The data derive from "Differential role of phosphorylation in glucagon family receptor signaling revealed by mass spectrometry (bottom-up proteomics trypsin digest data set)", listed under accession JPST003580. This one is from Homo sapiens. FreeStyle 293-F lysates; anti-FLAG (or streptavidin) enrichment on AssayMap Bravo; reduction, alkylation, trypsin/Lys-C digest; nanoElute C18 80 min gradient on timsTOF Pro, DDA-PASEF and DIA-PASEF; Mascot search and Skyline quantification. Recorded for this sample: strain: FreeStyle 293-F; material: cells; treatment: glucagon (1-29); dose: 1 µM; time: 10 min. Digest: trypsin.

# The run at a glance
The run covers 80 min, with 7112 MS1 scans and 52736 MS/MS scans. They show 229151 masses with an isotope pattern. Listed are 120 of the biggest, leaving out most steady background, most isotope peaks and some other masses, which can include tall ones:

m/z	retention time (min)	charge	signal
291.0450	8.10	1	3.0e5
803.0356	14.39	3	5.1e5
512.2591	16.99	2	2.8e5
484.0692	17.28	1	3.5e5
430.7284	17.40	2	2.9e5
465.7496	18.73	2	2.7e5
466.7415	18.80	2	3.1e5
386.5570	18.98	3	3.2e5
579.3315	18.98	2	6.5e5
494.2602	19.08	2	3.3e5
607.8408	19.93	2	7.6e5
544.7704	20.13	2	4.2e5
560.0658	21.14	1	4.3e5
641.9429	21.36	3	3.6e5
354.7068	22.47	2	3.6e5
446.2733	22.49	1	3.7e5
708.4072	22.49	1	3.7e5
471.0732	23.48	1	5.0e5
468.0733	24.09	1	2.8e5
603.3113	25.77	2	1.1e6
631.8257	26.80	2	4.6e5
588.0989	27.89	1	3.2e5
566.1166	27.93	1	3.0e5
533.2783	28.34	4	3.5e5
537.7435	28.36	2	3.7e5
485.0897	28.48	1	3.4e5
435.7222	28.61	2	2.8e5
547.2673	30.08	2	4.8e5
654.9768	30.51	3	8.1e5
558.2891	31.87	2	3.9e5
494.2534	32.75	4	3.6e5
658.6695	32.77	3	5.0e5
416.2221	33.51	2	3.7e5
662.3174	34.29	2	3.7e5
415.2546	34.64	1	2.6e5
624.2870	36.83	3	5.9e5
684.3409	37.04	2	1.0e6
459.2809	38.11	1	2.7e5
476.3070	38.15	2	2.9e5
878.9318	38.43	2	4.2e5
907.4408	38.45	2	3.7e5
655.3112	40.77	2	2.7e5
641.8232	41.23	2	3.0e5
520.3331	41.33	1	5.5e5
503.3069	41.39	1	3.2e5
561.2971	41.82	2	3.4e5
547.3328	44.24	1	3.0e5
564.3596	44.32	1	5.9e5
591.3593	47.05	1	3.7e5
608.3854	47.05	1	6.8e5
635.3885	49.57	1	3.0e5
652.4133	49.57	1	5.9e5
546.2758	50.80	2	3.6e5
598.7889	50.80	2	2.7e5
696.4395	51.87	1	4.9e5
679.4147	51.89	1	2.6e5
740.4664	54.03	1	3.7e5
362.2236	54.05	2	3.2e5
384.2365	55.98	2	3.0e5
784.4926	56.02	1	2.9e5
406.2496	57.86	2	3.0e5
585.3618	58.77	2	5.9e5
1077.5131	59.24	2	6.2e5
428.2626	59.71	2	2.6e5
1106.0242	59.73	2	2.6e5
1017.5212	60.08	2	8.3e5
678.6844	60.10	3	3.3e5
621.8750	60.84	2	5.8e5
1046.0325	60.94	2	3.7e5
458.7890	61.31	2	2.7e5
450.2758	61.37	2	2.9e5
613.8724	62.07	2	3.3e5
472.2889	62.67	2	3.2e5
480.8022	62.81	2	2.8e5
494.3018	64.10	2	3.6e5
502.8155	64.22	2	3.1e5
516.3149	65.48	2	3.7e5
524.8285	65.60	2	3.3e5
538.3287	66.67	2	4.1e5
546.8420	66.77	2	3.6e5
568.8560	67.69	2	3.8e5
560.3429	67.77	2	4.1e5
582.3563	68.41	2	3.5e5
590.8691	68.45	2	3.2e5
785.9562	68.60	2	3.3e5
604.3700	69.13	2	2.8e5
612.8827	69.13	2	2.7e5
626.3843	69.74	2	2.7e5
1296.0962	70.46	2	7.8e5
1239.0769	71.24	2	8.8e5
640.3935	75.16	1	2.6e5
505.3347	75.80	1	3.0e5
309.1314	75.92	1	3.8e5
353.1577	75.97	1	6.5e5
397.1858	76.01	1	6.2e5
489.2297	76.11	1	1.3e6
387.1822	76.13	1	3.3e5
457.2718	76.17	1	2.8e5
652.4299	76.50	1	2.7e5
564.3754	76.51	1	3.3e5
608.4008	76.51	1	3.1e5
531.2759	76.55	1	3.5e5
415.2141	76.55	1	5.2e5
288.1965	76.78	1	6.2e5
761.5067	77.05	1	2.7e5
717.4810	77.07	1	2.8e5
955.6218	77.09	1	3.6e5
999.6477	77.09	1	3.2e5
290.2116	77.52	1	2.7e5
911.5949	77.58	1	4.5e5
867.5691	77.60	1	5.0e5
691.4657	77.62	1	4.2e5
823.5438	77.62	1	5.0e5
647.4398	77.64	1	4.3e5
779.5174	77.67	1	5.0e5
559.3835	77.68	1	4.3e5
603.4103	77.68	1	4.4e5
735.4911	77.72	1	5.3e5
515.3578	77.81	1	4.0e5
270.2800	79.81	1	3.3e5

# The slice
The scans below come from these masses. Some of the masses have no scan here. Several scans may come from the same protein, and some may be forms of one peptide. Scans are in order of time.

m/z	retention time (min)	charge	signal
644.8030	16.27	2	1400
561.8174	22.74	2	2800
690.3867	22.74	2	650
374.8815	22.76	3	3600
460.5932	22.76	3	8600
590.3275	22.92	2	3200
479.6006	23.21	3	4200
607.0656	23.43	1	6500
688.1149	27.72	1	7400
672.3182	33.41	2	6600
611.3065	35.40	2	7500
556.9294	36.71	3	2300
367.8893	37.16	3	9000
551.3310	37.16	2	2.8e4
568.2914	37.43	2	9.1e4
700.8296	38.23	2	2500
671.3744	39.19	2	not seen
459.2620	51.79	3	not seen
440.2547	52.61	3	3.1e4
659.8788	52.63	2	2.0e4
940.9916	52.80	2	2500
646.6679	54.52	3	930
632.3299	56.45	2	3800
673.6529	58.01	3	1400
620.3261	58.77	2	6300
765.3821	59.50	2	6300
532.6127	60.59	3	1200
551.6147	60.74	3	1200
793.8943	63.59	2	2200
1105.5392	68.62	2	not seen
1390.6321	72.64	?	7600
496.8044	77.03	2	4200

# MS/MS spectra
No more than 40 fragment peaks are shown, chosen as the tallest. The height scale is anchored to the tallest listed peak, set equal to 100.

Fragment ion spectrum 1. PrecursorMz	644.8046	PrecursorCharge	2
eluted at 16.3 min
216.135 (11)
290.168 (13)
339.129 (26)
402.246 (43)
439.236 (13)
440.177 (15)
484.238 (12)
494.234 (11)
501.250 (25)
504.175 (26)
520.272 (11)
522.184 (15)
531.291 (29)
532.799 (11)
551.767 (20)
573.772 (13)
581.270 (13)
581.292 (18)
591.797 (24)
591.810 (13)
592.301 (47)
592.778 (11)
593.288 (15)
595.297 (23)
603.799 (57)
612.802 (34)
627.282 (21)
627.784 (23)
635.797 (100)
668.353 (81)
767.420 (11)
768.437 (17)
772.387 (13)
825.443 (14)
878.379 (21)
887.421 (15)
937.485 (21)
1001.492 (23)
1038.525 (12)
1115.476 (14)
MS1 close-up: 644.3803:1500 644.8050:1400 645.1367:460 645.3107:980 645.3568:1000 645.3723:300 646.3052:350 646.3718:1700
Top hit: [+57.0215]-ETSM[+15.9949]VHELNR
Confidence: 80%
Other candidates: E[+57.0215]TSM[+15.9949]VHELNR [5%]
Fragment matches, taking the likeliest candidate:
p-18^2 635.797
y5 668.353
y3 402.246
p-64^2 612.802
y4 531.291
b4-18 504.175
y8^2 501.250
y8 1001.492
y8-64 937.485
y9^2 551.767
b4 522.184
y6 767.420

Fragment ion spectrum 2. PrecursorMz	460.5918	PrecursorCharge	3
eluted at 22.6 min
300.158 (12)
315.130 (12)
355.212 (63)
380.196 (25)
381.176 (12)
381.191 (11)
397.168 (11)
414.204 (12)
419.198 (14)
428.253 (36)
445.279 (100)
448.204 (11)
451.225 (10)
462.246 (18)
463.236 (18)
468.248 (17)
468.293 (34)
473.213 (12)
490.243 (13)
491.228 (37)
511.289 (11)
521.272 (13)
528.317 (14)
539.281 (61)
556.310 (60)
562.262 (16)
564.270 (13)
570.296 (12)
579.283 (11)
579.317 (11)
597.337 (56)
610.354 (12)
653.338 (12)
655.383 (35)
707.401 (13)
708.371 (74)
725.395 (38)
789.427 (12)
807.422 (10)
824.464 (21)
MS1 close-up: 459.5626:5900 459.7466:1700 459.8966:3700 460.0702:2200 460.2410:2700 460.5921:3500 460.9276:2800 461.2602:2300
Top hit: KLDAQVQELHAK
Confidence: 99%
Fragment matches:
y6-17 708.371
y3 355.212
b5-17 539.281
b5 556.310
y5 597.337
y6 725.395
b4 428.253
b6 655.383
y4 468.293
int ELH 380.196
y7 824.464
y8-17^2 468.248
a5 528.317
int DAQ 315.130
int LDA 300.158

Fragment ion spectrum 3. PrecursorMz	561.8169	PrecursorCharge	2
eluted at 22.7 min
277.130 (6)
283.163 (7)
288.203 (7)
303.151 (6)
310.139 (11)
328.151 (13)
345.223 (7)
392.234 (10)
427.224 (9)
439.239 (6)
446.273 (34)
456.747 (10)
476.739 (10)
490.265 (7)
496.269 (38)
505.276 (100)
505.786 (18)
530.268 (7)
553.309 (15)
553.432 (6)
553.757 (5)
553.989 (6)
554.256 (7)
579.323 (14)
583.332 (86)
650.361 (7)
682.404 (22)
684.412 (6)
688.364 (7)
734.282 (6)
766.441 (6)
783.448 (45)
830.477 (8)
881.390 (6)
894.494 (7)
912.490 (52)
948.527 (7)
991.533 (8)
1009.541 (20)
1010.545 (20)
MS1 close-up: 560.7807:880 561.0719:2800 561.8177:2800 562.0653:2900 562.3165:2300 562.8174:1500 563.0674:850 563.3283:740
Top hit: LPETVHTAVR
Confidence: 99%
Fragment matches:
y9^2 505.276
y5 583.332
y8 912.490
y7 783.448
y9-18^2 496.269
y4 446.273
y6 682.404
y9 1009.541
y9 13C 1010.545
p-17^2 553.309
int PET 328.151
int PET-18 310.139
y8^2 456.747
y7^2 392.234
y9-18 991.533
y5-18^2 283.163
y8-18 894.494
y3 345.223
b9 948.527

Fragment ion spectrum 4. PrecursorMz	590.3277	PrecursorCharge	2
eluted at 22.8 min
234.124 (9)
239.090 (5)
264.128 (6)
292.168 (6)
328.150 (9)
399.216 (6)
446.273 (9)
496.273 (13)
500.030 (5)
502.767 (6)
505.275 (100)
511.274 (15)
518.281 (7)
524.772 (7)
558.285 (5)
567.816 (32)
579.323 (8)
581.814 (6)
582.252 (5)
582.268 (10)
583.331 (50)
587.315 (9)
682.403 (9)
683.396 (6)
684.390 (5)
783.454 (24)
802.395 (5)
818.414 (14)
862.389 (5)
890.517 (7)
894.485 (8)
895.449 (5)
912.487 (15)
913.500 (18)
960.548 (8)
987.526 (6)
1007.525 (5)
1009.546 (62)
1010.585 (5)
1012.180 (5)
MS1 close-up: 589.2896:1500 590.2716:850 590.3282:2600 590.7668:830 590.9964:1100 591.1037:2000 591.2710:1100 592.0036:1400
Relative to scan 3, the neutral mass is about 57.02 Da heavier. Shared peaks include scan 3's y4, y5, y6, y7, y8, y9 and y9^2.
Top hit: [+57.0215]-LPETVHTAVR
Confidence: 85%
Fragment matches:
y9^2 505.275
y9 1009.546
y5 583.331
y7 783.454
y8 912.487
y9-18^2 496.273
y4 446.273
int PET 328.150
y6 682.403
y8-18 894.485
b5-18 579.323
p-17^2 581.814
y5^2 292.168
b9-18 987.526
y8-17 895.449

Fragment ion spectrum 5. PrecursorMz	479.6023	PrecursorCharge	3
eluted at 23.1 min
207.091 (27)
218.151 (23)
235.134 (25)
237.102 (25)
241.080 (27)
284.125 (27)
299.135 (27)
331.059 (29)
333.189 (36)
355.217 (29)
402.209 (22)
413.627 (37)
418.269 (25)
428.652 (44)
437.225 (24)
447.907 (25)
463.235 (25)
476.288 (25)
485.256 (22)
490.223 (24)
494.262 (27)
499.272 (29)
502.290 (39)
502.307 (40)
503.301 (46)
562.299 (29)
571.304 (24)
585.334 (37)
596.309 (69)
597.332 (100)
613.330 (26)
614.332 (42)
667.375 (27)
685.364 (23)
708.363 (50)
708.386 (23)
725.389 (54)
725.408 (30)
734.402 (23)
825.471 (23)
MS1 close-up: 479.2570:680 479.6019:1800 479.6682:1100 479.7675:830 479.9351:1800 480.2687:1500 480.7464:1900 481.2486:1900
Top hit: [+57.0215]-KLDAQVQELHAK
Confidence: 25%
Fragment matches:
y5 597.332
b5-17 596.309
y6 725.389
y6-17 708.363
a5 585.334
b5 613.330
y2 218.151
b8^2 485.256

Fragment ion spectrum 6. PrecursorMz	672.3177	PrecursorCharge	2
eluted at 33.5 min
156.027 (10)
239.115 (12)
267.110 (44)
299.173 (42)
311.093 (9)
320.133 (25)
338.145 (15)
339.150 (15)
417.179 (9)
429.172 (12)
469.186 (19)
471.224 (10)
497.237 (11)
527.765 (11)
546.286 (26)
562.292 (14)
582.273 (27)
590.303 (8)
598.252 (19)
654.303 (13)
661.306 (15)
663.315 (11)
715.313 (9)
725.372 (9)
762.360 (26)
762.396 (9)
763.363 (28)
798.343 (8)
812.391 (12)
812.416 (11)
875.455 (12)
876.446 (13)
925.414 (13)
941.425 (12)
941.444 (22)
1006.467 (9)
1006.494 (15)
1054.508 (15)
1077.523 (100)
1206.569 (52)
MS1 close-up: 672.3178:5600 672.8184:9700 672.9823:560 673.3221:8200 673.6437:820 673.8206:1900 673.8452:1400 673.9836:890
Top hit: HEAMITDLEER
Confidence: 99%
Fragment matches:
y9 1077.523
y10 1206.569
b2 267.110
b5 582.273
y4 546.286
y6 762.360
b3-18 320.133
b4 469.186
y8 1006.494
b3 338.145
y5 661.306
a2 239.115
y7 875.455
p-18^2 663.315
b7 798.343

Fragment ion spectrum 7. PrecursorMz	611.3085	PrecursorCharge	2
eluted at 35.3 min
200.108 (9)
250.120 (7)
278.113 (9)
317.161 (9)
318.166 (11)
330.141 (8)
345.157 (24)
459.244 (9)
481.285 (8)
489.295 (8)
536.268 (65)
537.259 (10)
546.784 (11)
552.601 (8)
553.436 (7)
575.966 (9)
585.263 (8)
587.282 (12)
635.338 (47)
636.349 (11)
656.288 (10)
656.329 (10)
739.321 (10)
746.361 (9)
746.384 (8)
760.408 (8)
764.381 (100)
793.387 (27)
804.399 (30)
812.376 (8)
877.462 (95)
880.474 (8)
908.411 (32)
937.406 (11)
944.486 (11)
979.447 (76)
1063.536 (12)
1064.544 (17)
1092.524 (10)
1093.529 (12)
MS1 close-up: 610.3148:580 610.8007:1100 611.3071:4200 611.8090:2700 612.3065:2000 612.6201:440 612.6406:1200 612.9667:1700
Top hit: [+57.0215]-TWIEVSGSSAK
Confidence: 75%
Fragment matches:
y8 764.381
y9 877.462
y6 536.268
y7 635.338
b2 345.157
y10 1063.536
b4 587.282
y7^2 318.166
y8-18 746.361
a2 317.161

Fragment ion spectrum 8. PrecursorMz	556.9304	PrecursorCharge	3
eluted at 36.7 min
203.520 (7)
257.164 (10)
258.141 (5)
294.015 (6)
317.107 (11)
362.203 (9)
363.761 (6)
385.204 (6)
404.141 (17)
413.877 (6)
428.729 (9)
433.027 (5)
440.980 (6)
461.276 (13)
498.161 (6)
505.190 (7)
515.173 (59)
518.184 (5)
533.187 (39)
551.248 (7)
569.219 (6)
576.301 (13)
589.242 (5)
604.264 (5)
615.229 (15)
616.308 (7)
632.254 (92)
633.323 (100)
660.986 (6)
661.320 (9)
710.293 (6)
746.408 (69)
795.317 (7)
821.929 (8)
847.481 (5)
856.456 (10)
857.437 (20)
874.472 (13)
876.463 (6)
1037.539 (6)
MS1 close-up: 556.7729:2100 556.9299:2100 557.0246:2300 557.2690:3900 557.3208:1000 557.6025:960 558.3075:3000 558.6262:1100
Top hit: [+57.0215]-SGDSEVYQLGDVSQK
Confidence: 75%
Fragment matches:
y6 633.323
b6 632.254
y7 746.408
b5-18 515.173
b5 533.187
y8-17 857.437
b4 404.141
y4 461.276
y8 874.472
y5 576.301
b3 317.107
y8-18 856.456
y2-18 257.164
y3 362.203
y8-18^2 428.729
b7 795.317
a5 505.190
p-17^3 551.248
y9 1037.539
y2-17 258.141
a6 604.264

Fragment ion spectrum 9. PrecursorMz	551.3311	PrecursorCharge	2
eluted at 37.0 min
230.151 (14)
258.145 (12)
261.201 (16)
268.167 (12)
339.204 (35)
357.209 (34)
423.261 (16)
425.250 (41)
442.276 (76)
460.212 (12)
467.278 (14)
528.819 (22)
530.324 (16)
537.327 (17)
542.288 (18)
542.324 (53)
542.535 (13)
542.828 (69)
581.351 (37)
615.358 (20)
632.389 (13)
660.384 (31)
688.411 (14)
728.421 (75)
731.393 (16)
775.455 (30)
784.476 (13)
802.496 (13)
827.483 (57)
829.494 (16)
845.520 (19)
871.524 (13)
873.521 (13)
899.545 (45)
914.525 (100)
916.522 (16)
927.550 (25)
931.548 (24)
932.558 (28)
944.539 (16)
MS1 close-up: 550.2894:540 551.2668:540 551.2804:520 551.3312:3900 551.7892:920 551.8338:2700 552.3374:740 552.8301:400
Top hit: [+57.0215]-ISVFRPGLR
Confidence: 85%
Fragment matches:
y8-17 914.525
y4 442.276
y6-17 728.421
p-18^2 13C 542.828
y7-17 827.483
p-18^2 542.324
a8 899.545
y4-17 425.250
y5-17 581.351
b3-18 339.204
b3 357.209
b5 660.384
y8 13C 932.558
b8 927.550
y8 931.548
a2 230.151
a5 632.389
b2 258.145
int PGL 268.167

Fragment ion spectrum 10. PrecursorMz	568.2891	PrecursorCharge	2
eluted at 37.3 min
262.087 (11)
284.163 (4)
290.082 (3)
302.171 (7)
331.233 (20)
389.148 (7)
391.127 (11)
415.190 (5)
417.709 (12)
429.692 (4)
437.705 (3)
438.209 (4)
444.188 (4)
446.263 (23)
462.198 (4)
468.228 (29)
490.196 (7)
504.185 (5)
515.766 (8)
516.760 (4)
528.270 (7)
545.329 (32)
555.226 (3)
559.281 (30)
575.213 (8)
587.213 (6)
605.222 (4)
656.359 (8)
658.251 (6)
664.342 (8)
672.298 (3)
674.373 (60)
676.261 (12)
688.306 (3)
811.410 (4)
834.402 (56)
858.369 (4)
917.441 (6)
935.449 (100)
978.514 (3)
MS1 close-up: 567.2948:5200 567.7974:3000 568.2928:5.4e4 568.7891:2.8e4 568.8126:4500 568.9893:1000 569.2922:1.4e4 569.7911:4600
Top hit: VTNM[+15.9949]EVALDK
Confidence: 90%
Fragment matches:
y8 935.449
y6 674.373
y5 545.329
p-18^2 559.281
y8^2 468.228
y4 446.263
int NM[+15.9949] 262.087
int NM[+15.9949]E 391.127
y6-18 656.359
int NM[+15.9949]EV 490.196
y8-18 917.441
b4-18 444.188
b4 462.198
b6-18 672.298

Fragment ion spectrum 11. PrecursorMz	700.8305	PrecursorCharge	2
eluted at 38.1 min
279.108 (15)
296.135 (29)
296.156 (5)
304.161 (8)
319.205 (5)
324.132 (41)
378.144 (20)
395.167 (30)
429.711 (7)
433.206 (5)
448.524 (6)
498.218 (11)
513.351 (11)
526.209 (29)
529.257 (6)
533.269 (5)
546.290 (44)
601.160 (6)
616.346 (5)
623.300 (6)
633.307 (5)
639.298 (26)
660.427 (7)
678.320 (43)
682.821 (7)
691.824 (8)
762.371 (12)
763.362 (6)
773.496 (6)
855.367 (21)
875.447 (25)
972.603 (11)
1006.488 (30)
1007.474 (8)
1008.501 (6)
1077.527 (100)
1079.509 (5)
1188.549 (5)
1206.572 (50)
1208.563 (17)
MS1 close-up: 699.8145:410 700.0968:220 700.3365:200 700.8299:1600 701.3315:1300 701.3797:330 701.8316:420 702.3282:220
Relative to scan 6, this peptide measures about 57.03 Da heavier. Recurring here: scan 6's y4, y6, y7, y8, y9 and y10. Moved by the same mass: that scan's b2 to 324.132, b3 to 395.167, b4 to 526.209, b5 to 639.298, b7 to 855.367.
Top hit: [+57.0215]-HEAMITDLEER
Confidence: 75%
Other candidates: H[+57.0215]EAMITDLEER [15%]
Fragment matches, taking the likeliest candidate:
y9 1077.527
y10 1206.572
y4 546.290
b2 324.132
y8 1006.488
b3 395.167
b4 526.209
a2 296.135
b5 639.298
y7 875.447
b7 855.367
y6 762.371
y2 304.161
p-18^2 691.824
y7-17^2 429.711
y4-17 529.257
y3 433.206
y10-18 1188.549

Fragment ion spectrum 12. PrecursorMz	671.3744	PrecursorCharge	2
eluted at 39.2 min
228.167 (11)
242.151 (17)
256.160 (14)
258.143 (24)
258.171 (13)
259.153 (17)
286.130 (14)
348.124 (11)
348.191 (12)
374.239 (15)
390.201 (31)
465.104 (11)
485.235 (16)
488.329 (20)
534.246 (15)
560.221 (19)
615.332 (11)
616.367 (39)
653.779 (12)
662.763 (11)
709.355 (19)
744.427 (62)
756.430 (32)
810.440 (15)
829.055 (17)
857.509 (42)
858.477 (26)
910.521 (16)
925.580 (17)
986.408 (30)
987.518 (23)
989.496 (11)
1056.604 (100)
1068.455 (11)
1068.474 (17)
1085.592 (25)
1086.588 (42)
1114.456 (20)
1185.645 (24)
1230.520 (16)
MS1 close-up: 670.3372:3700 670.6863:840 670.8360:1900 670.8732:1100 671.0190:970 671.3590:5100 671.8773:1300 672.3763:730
Top hit: [+57.0215]-VEAQLQELQVK
Confidence: 85%
Fragment matches:
y9 1056.604
y6 744.427
y7 857.509
y5 616.367
y10 1185.645
a2 258.143
b6-17 709.355
b4 485.235
y3 374.239

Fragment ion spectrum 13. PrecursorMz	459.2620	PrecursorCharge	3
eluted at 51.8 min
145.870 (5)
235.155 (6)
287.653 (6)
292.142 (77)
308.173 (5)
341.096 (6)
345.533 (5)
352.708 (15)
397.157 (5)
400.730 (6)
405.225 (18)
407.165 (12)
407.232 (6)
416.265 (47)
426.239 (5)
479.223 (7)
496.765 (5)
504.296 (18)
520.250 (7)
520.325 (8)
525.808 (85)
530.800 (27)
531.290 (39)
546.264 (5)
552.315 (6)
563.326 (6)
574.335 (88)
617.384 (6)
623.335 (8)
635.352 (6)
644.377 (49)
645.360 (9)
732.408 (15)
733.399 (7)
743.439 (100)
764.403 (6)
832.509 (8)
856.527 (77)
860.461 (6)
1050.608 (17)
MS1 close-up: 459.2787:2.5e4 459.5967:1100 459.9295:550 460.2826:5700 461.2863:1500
Top hit: LDPH[+57.0215]LVLDQLR
Confidence: 90%
Fragment matches:
y6 743.439
y9^2 574.335
y8^2 525.808
y7 856.527
int PH[+57.0215] 292.142
y5 644.377
y3 416.265
y4 531.290
int PH[+57.0215]L 405.225
int PH[+57.0215]LV 504.296
y8 1050.608
b6 732.408
int DPH[+57.0215] 407.165
int H[+57.0215]LVL 520.325
y10-17^2 623.335
b4 520.250
int H[+57.0215]L 308.173

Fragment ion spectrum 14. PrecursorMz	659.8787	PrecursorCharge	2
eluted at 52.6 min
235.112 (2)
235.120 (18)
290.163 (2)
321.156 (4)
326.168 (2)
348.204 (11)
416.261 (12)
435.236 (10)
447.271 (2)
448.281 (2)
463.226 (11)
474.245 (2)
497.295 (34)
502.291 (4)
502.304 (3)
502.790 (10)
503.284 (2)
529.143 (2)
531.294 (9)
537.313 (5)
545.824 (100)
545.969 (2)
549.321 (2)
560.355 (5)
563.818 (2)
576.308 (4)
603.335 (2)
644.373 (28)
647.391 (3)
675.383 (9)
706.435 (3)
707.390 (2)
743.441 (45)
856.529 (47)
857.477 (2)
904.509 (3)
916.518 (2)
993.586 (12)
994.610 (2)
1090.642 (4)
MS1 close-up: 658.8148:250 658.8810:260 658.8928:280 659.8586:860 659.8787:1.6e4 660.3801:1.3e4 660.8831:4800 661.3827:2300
Relative to scan 13, the neutral mass is about 57.02 Da lighter. Recurring here: that scan's y3, y4, y5, y6 and y7. Moved by the same mass, divided by the ion's charge: that scan's b4 to 463.226, b6 to 675.383, y8 to 993.586, y8^2 to 497.295, y9^2 to 545.824.
Top hit: LDPHLVLDQLR
Confidence: 99%
Fragment matches:
y9^2 545.824
y7 856.529
y6 743.441
y8^2 497.295
y5 644.373
int PH 235.120
y3 416.261
y8 993.586
b4 463.226
int PHL 348.204
a4 435.236
b6 675.383
y4 531.294
y9-17^2 537.313
int PHLVL 560.355
y9 1090.642
b5 576.308
a6 647.391
y10^2 603.335
int PHLV 447.271
b3 326.168
b10-18^2 563.818

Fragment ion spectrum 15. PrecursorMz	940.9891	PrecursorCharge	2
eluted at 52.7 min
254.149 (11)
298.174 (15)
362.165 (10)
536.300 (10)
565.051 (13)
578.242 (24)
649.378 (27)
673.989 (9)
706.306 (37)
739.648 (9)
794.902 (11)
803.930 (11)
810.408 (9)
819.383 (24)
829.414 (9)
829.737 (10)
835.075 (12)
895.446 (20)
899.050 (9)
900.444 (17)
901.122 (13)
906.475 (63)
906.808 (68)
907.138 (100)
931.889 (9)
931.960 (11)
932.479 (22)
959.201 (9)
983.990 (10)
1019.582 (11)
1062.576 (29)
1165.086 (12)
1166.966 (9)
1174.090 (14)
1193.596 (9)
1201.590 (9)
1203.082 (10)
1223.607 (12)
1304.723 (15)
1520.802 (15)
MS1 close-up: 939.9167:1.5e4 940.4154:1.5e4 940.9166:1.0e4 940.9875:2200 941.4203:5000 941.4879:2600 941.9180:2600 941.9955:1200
Top hit: RHEILQWVLQTDSQQ
Confidence: 99%
Fragment matches:
y6 706.306
b8 1062.576
b5 649.378
y5 578.242
y7 819.383
p-17^2 932.479
y8-18 900.444
b13-18^2 794.902
b13^2 803.930
y3 362.165
b4 536.300

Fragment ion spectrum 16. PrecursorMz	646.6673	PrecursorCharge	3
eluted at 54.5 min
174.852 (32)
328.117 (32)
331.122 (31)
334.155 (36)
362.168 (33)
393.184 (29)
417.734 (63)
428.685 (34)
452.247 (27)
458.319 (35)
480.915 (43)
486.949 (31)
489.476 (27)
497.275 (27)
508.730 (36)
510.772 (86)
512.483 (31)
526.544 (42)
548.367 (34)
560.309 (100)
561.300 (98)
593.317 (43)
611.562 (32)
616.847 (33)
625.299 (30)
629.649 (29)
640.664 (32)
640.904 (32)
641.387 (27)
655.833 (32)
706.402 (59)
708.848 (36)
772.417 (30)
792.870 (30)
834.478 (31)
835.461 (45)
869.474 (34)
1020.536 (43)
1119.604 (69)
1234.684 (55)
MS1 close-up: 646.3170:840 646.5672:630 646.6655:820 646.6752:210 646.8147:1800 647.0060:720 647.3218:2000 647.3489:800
Top hit: RH[+57.0215]EILQWVLQTDSQQ
Confidence: 35%
Other candidates: [+57.0215]-RHEILQWVLQTDSQQ [25%]; RHE[+57.0215]ILQWVLQTDSQQ [5%]
Fragment matches, taking the likeliest candidate:
b8^2 560.309
b7^2 510.772
b8 1119.604
b6^2 417.734
b5 706.402
b4 593.317
b7 1020.536
y3 362.168
b9^2 616.847
p-18^3 640.664

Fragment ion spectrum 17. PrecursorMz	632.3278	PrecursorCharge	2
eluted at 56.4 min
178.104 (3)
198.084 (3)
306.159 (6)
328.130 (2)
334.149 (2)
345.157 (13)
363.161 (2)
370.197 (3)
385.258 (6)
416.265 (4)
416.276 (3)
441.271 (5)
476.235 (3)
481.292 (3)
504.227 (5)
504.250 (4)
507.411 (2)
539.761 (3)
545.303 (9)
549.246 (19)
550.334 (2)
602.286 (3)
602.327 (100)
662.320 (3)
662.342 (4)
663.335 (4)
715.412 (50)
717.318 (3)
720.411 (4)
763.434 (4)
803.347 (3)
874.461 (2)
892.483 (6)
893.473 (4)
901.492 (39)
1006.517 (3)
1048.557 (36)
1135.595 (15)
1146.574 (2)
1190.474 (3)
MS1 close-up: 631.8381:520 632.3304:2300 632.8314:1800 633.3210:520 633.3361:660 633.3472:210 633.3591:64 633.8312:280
Top hit: [+57.0215]-ASFWLGELQR
Confidence: 85%
Fragment matches:
y5 602.327
y6 715.412
y7 901.492
y8 1048.557
b4 549.246
y9 1135.595
b3-18 345.157
y4 545.303
y3 416.265
b5 662.320
b2-18 198.084
b3 363.161

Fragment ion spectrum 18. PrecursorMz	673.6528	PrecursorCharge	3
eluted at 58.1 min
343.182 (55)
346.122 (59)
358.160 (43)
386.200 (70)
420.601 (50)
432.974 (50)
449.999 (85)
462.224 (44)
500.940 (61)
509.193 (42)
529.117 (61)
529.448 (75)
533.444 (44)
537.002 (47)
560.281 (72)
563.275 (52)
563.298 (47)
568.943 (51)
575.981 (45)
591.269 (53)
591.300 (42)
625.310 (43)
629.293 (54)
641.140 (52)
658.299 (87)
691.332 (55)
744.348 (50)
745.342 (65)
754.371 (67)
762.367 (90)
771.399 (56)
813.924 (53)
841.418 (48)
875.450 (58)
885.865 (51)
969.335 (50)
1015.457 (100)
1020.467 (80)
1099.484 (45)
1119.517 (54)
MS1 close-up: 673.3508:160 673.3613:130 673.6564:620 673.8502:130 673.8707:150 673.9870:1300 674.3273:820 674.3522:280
Top hit: [+57.0215]-TQLEELEDELQATEDAK
Confidence: 45%
Other candidates: TQLE[+57.0215]ELEDELQATEDAK [10%]; TQLEE[+57.0215]LEDELQATEDAK [5%]
Fragment matches, taking the likeliest candidate:
b8 1015.457
y7 762.367
b5 658.299
b6-17 754.371
y7-17 745.342
y8 875.450
b6 771.399
y10 1119.517
y5 563.275
y7-18 744.348
y4 462.224
int LED 358.160

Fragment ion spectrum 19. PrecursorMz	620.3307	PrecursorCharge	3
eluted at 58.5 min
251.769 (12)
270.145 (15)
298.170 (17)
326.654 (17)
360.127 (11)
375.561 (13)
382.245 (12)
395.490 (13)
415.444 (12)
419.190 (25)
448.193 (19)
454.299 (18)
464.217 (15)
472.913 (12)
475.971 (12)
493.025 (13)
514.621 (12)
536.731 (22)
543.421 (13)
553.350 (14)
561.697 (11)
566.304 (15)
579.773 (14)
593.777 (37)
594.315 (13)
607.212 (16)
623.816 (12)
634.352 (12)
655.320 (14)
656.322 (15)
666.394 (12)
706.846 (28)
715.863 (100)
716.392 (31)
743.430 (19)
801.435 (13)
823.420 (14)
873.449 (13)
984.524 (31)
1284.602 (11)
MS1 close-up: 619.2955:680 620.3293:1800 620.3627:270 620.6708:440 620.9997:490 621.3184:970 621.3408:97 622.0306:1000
Top hit: LTTLPSDFC[+57.0215]GLTH[+57.0215]LVK
Confidence: 40%
Fragment matches:
y12^2 715.863
y8 984.524
y12-18^2 706.846
y9^2 566.304
y4 553.350
y15^2 873.449
y10^2 623.816

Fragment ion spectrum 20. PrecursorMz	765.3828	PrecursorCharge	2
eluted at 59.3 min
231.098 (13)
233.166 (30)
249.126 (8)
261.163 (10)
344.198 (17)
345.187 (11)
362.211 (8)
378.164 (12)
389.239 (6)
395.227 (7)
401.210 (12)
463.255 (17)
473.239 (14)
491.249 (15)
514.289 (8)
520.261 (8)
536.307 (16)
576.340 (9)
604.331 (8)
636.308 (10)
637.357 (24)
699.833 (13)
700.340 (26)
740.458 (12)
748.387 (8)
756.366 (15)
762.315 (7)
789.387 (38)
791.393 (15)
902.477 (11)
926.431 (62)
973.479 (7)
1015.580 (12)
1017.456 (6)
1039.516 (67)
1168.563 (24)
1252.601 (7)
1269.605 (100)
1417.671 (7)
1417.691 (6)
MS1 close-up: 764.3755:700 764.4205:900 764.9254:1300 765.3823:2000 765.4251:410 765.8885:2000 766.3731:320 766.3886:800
Top hit: IFTELC[+57.0215]ETFLEK
Confidence: 99%
Fragment matches:
y10 1269.605
y8 1039.516
y7 926.431
a2 233.166
y9 1168.563
y5 637.357
b3-18 344.198
a4 463.255
y4 536.307
b4 491.249
p-18^2 756.366
b4-18 473.239
y11-18^2 699.833
int TE 231.098
int FTE 378.164
b2 261.163
a5 576.340
b5 604.331
y8^2 520.261
y6-18 748.387
b3 362.211
int FT 249.126
y10-17 1252.601
y3 389.239

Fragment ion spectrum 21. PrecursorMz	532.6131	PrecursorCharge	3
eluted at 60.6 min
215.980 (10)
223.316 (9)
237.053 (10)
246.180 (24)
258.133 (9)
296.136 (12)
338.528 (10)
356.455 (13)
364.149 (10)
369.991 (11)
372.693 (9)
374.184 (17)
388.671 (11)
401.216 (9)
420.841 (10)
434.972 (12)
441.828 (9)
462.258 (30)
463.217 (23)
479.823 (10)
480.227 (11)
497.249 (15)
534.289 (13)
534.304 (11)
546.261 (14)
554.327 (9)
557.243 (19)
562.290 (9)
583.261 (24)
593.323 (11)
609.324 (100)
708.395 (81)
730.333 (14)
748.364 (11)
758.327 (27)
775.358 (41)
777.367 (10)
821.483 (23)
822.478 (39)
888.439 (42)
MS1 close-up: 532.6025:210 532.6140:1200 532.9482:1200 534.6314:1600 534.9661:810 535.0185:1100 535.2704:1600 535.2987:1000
Top hit: GTHFNFAIVFTDVK
Confidence: 99%
Fragment matches:
y5 609.324
y6 708.395
b8 888.439
b7 775.358
y4 462.258
b7-17 758.327
y2 246.180
int VFTD 463.217
y7 821.483
b5 557.243
b3 296.136
int FNFA 480.227
int FTD 364.149

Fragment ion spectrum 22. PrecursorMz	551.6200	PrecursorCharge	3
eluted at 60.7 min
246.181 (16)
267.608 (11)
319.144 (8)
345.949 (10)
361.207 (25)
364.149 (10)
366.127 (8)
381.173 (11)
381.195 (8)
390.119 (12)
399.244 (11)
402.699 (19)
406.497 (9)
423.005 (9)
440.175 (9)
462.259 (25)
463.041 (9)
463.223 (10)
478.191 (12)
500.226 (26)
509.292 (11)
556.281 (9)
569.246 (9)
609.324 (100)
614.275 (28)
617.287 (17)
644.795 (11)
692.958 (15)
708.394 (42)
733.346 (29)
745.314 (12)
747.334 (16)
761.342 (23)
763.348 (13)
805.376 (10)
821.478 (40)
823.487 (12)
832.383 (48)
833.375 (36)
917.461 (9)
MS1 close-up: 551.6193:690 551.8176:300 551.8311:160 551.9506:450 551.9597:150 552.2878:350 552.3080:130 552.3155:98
Top hit: [+57.0215]-GTHFNFAIVFTDVK
Confidence: 50%
Other candidates: GTH[+57.0215]FNFAIVFTDVK [20%]
Fragment matches, taking the likeliest candidate:
y5 609.324
b7 832.383
y6 708.394
y7 821.478
a6 733.346
b5 614.275
b4 500.226
y4 462.259
y3 361.207
b6 761.342
y2 246.181
b6^2 381.173
int VFTD 463.223
int FTD 364.149

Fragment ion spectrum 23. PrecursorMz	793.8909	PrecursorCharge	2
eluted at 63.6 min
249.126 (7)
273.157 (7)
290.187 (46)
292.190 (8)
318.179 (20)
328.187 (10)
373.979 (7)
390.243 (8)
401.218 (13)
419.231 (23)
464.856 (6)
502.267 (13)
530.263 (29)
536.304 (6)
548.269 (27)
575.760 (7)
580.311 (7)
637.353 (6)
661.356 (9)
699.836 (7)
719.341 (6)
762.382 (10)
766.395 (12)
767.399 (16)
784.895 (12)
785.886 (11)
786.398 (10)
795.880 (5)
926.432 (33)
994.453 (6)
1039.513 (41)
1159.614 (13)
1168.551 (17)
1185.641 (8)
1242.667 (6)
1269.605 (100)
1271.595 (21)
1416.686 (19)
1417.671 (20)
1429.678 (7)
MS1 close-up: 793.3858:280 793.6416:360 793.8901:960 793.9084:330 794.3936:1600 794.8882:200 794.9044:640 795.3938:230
Against scan 20, this peptide measures about 57.02 Da heavier. Shared peaks include scan 20's y4, y5, y7, y8, y9 and y10. Shifted by that mass: scan 20's b2 to 318.179, b3 to 419.231, b4 to 548.269, b5 to 661.356.
Top hit: [+57.0215]-IFTELC[+57.0215]ETFLEK
Confidence: 85%
Fragment matches:
y10 1269.605
a2 290.187
y8 1039.513
y7 926.432
b4-18 530.263
b4 548.269
b3 419.231
b2 318.179
y11 1416.686
y9 1168.551
b3-18 401.218
y6 766.395
p-18^2 784.895
b5 661.356
y11-18^2 699.836
y4 536.304
y5 637.353

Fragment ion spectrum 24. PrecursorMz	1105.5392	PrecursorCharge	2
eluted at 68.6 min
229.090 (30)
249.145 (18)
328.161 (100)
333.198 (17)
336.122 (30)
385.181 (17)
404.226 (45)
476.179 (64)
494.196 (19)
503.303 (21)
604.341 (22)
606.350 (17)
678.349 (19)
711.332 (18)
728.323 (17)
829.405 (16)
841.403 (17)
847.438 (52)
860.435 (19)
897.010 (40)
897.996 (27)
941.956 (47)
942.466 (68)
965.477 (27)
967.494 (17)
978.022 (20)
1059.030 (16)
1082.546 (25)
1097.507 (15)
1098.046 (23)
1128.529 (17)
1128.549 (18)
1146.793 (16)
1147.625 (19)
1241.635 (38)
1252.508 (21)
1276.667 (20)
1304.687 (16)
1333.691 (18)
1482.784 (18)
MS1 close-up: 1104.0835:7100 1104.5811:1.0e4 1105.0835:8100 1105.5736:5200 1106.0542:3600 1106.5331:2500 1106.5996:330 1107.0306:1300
Top hit: [+57.0215]-GNVPSSELQIYTWMDATLK
Confidence: 40%
Fragment matches:
b3 328.161
y16^2 13C 942.466
y16^2 941.956
y10 1241.635
b2 229.090
y8 965.477
b10 1082.546
y6 678.349
y9 1128.549
y12 1482.784
b8 841.403
b7 728.323

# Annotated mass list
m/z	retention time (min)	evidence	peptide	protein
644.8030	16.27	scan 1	[+57.0215]-ETSM[+15.9949]VHELNR (site uncertain)	SEC61A1
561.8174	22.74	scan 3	LPETVHTAVR	TNPO3
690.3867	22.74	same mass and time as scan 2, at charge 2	KLDAQVQELHAK	MYH10
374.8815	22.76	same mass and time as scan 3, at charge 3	LPETVHTAVR	TNPO3
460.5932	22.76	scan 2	KLDAQVQELHAK	MYH10
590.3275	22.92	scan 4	[+57.0215]-LPETVHTAVR	TNPO3
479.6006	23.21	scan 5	[+57.0215]-KLDAQVQELHAK (only a guess)	MYH10, if the peptide is right
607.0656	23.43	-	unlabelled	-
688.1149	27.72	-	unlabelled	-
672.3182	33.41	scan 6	HEAMITDLEER	MYH9
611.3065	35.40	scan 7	[+57.0215]-TWIEVSGSSAK (uncertain)	SEC61A1 (or a close relative), if the peptide is right
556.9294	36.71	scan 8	[+57.0215]-SGDSEVYQLGDVSQK (uncertain)	SSBP1, if the peptide is right
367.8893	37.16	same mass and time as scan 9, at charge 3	[+57.0215]-ISVFRPGLR	SSBP1
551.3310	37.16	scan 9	[+57.0215]-ISVFRPGLR	SSBP1
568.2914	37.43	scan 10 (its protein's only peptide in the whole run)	VTNM[+15.9949]EVALDK	CCDC158 (rests on one peptide)
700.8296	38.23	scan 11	[+57.0215]-HEAMITDLEER (site uncertain)	MYH9
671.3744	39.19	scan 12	[+57.0215]-VEAQLQELQVK	MYH9
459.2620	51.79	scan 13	LDPH[+57.0215]LVLDQLR	MYH9 (or a close relative)
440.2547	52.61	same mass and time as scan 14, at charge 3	LDPHLVLDQLR	MYH9 (or a close relative)
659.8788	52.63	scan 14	LDPHLVLDQLR	MYH9 (or a close relative)
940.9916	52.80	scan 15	RHEILQWVLQTDSQQ	LRRC59
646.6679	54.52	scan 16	RH[+57.0215]EILQWVLQTDSQQ (only a guess)	LRRC59, if the peptide is right
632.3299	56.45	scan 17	[+57.0215]-ASFWLGELQR	TNPO3
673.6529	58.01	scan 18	[+57.0215]-TQLEELEDELQATEDAK (only a guess)	MYH9 (or a close relative), if the peptide is right
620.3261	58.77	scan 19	LTTLPSDFC[+57.0215]GLTH[+57.0215]LVK (only a guess)	LRRC59, if the peptide is right
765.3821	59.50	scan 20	IFTELC[+57.0215]ETFLEK	TNPO3
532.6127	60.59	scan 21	GTHFNFAIVFTDVK	SAP18
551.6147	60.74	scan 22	[+57.0215]-GTHFNFAIVFTDVK (only a guess)	SAP18, if the peptide is right
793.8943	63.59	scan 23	[+57.0215]-IFTELC[+57.0215]ETFLEK	TNPO3
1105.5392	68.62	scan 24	[+57.0215]-GNVPSSELQIYTWMDATLK (only a guess)	SAP18, if the peptide is right
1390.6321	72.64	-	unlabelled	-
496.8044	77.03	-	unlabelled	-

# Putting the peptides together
- Scans 3, 4, 17, 20 and 23: 3 peptides of Transportin-3 (TNPO3, Q9Y5L0). These scans cover residues 30-39, 298-309 and 469-478 of its 923 residues.
- Scans 6, 11, 12, 13 and 14: 3 peptides of Myosin-9 (MYH9, P35579). These scans cover residues 683-693, 1025-1035 and 1250-1260 of its 1960 residues. 1 of the peptides could also come from a close relative. Scan 18 may belong here too.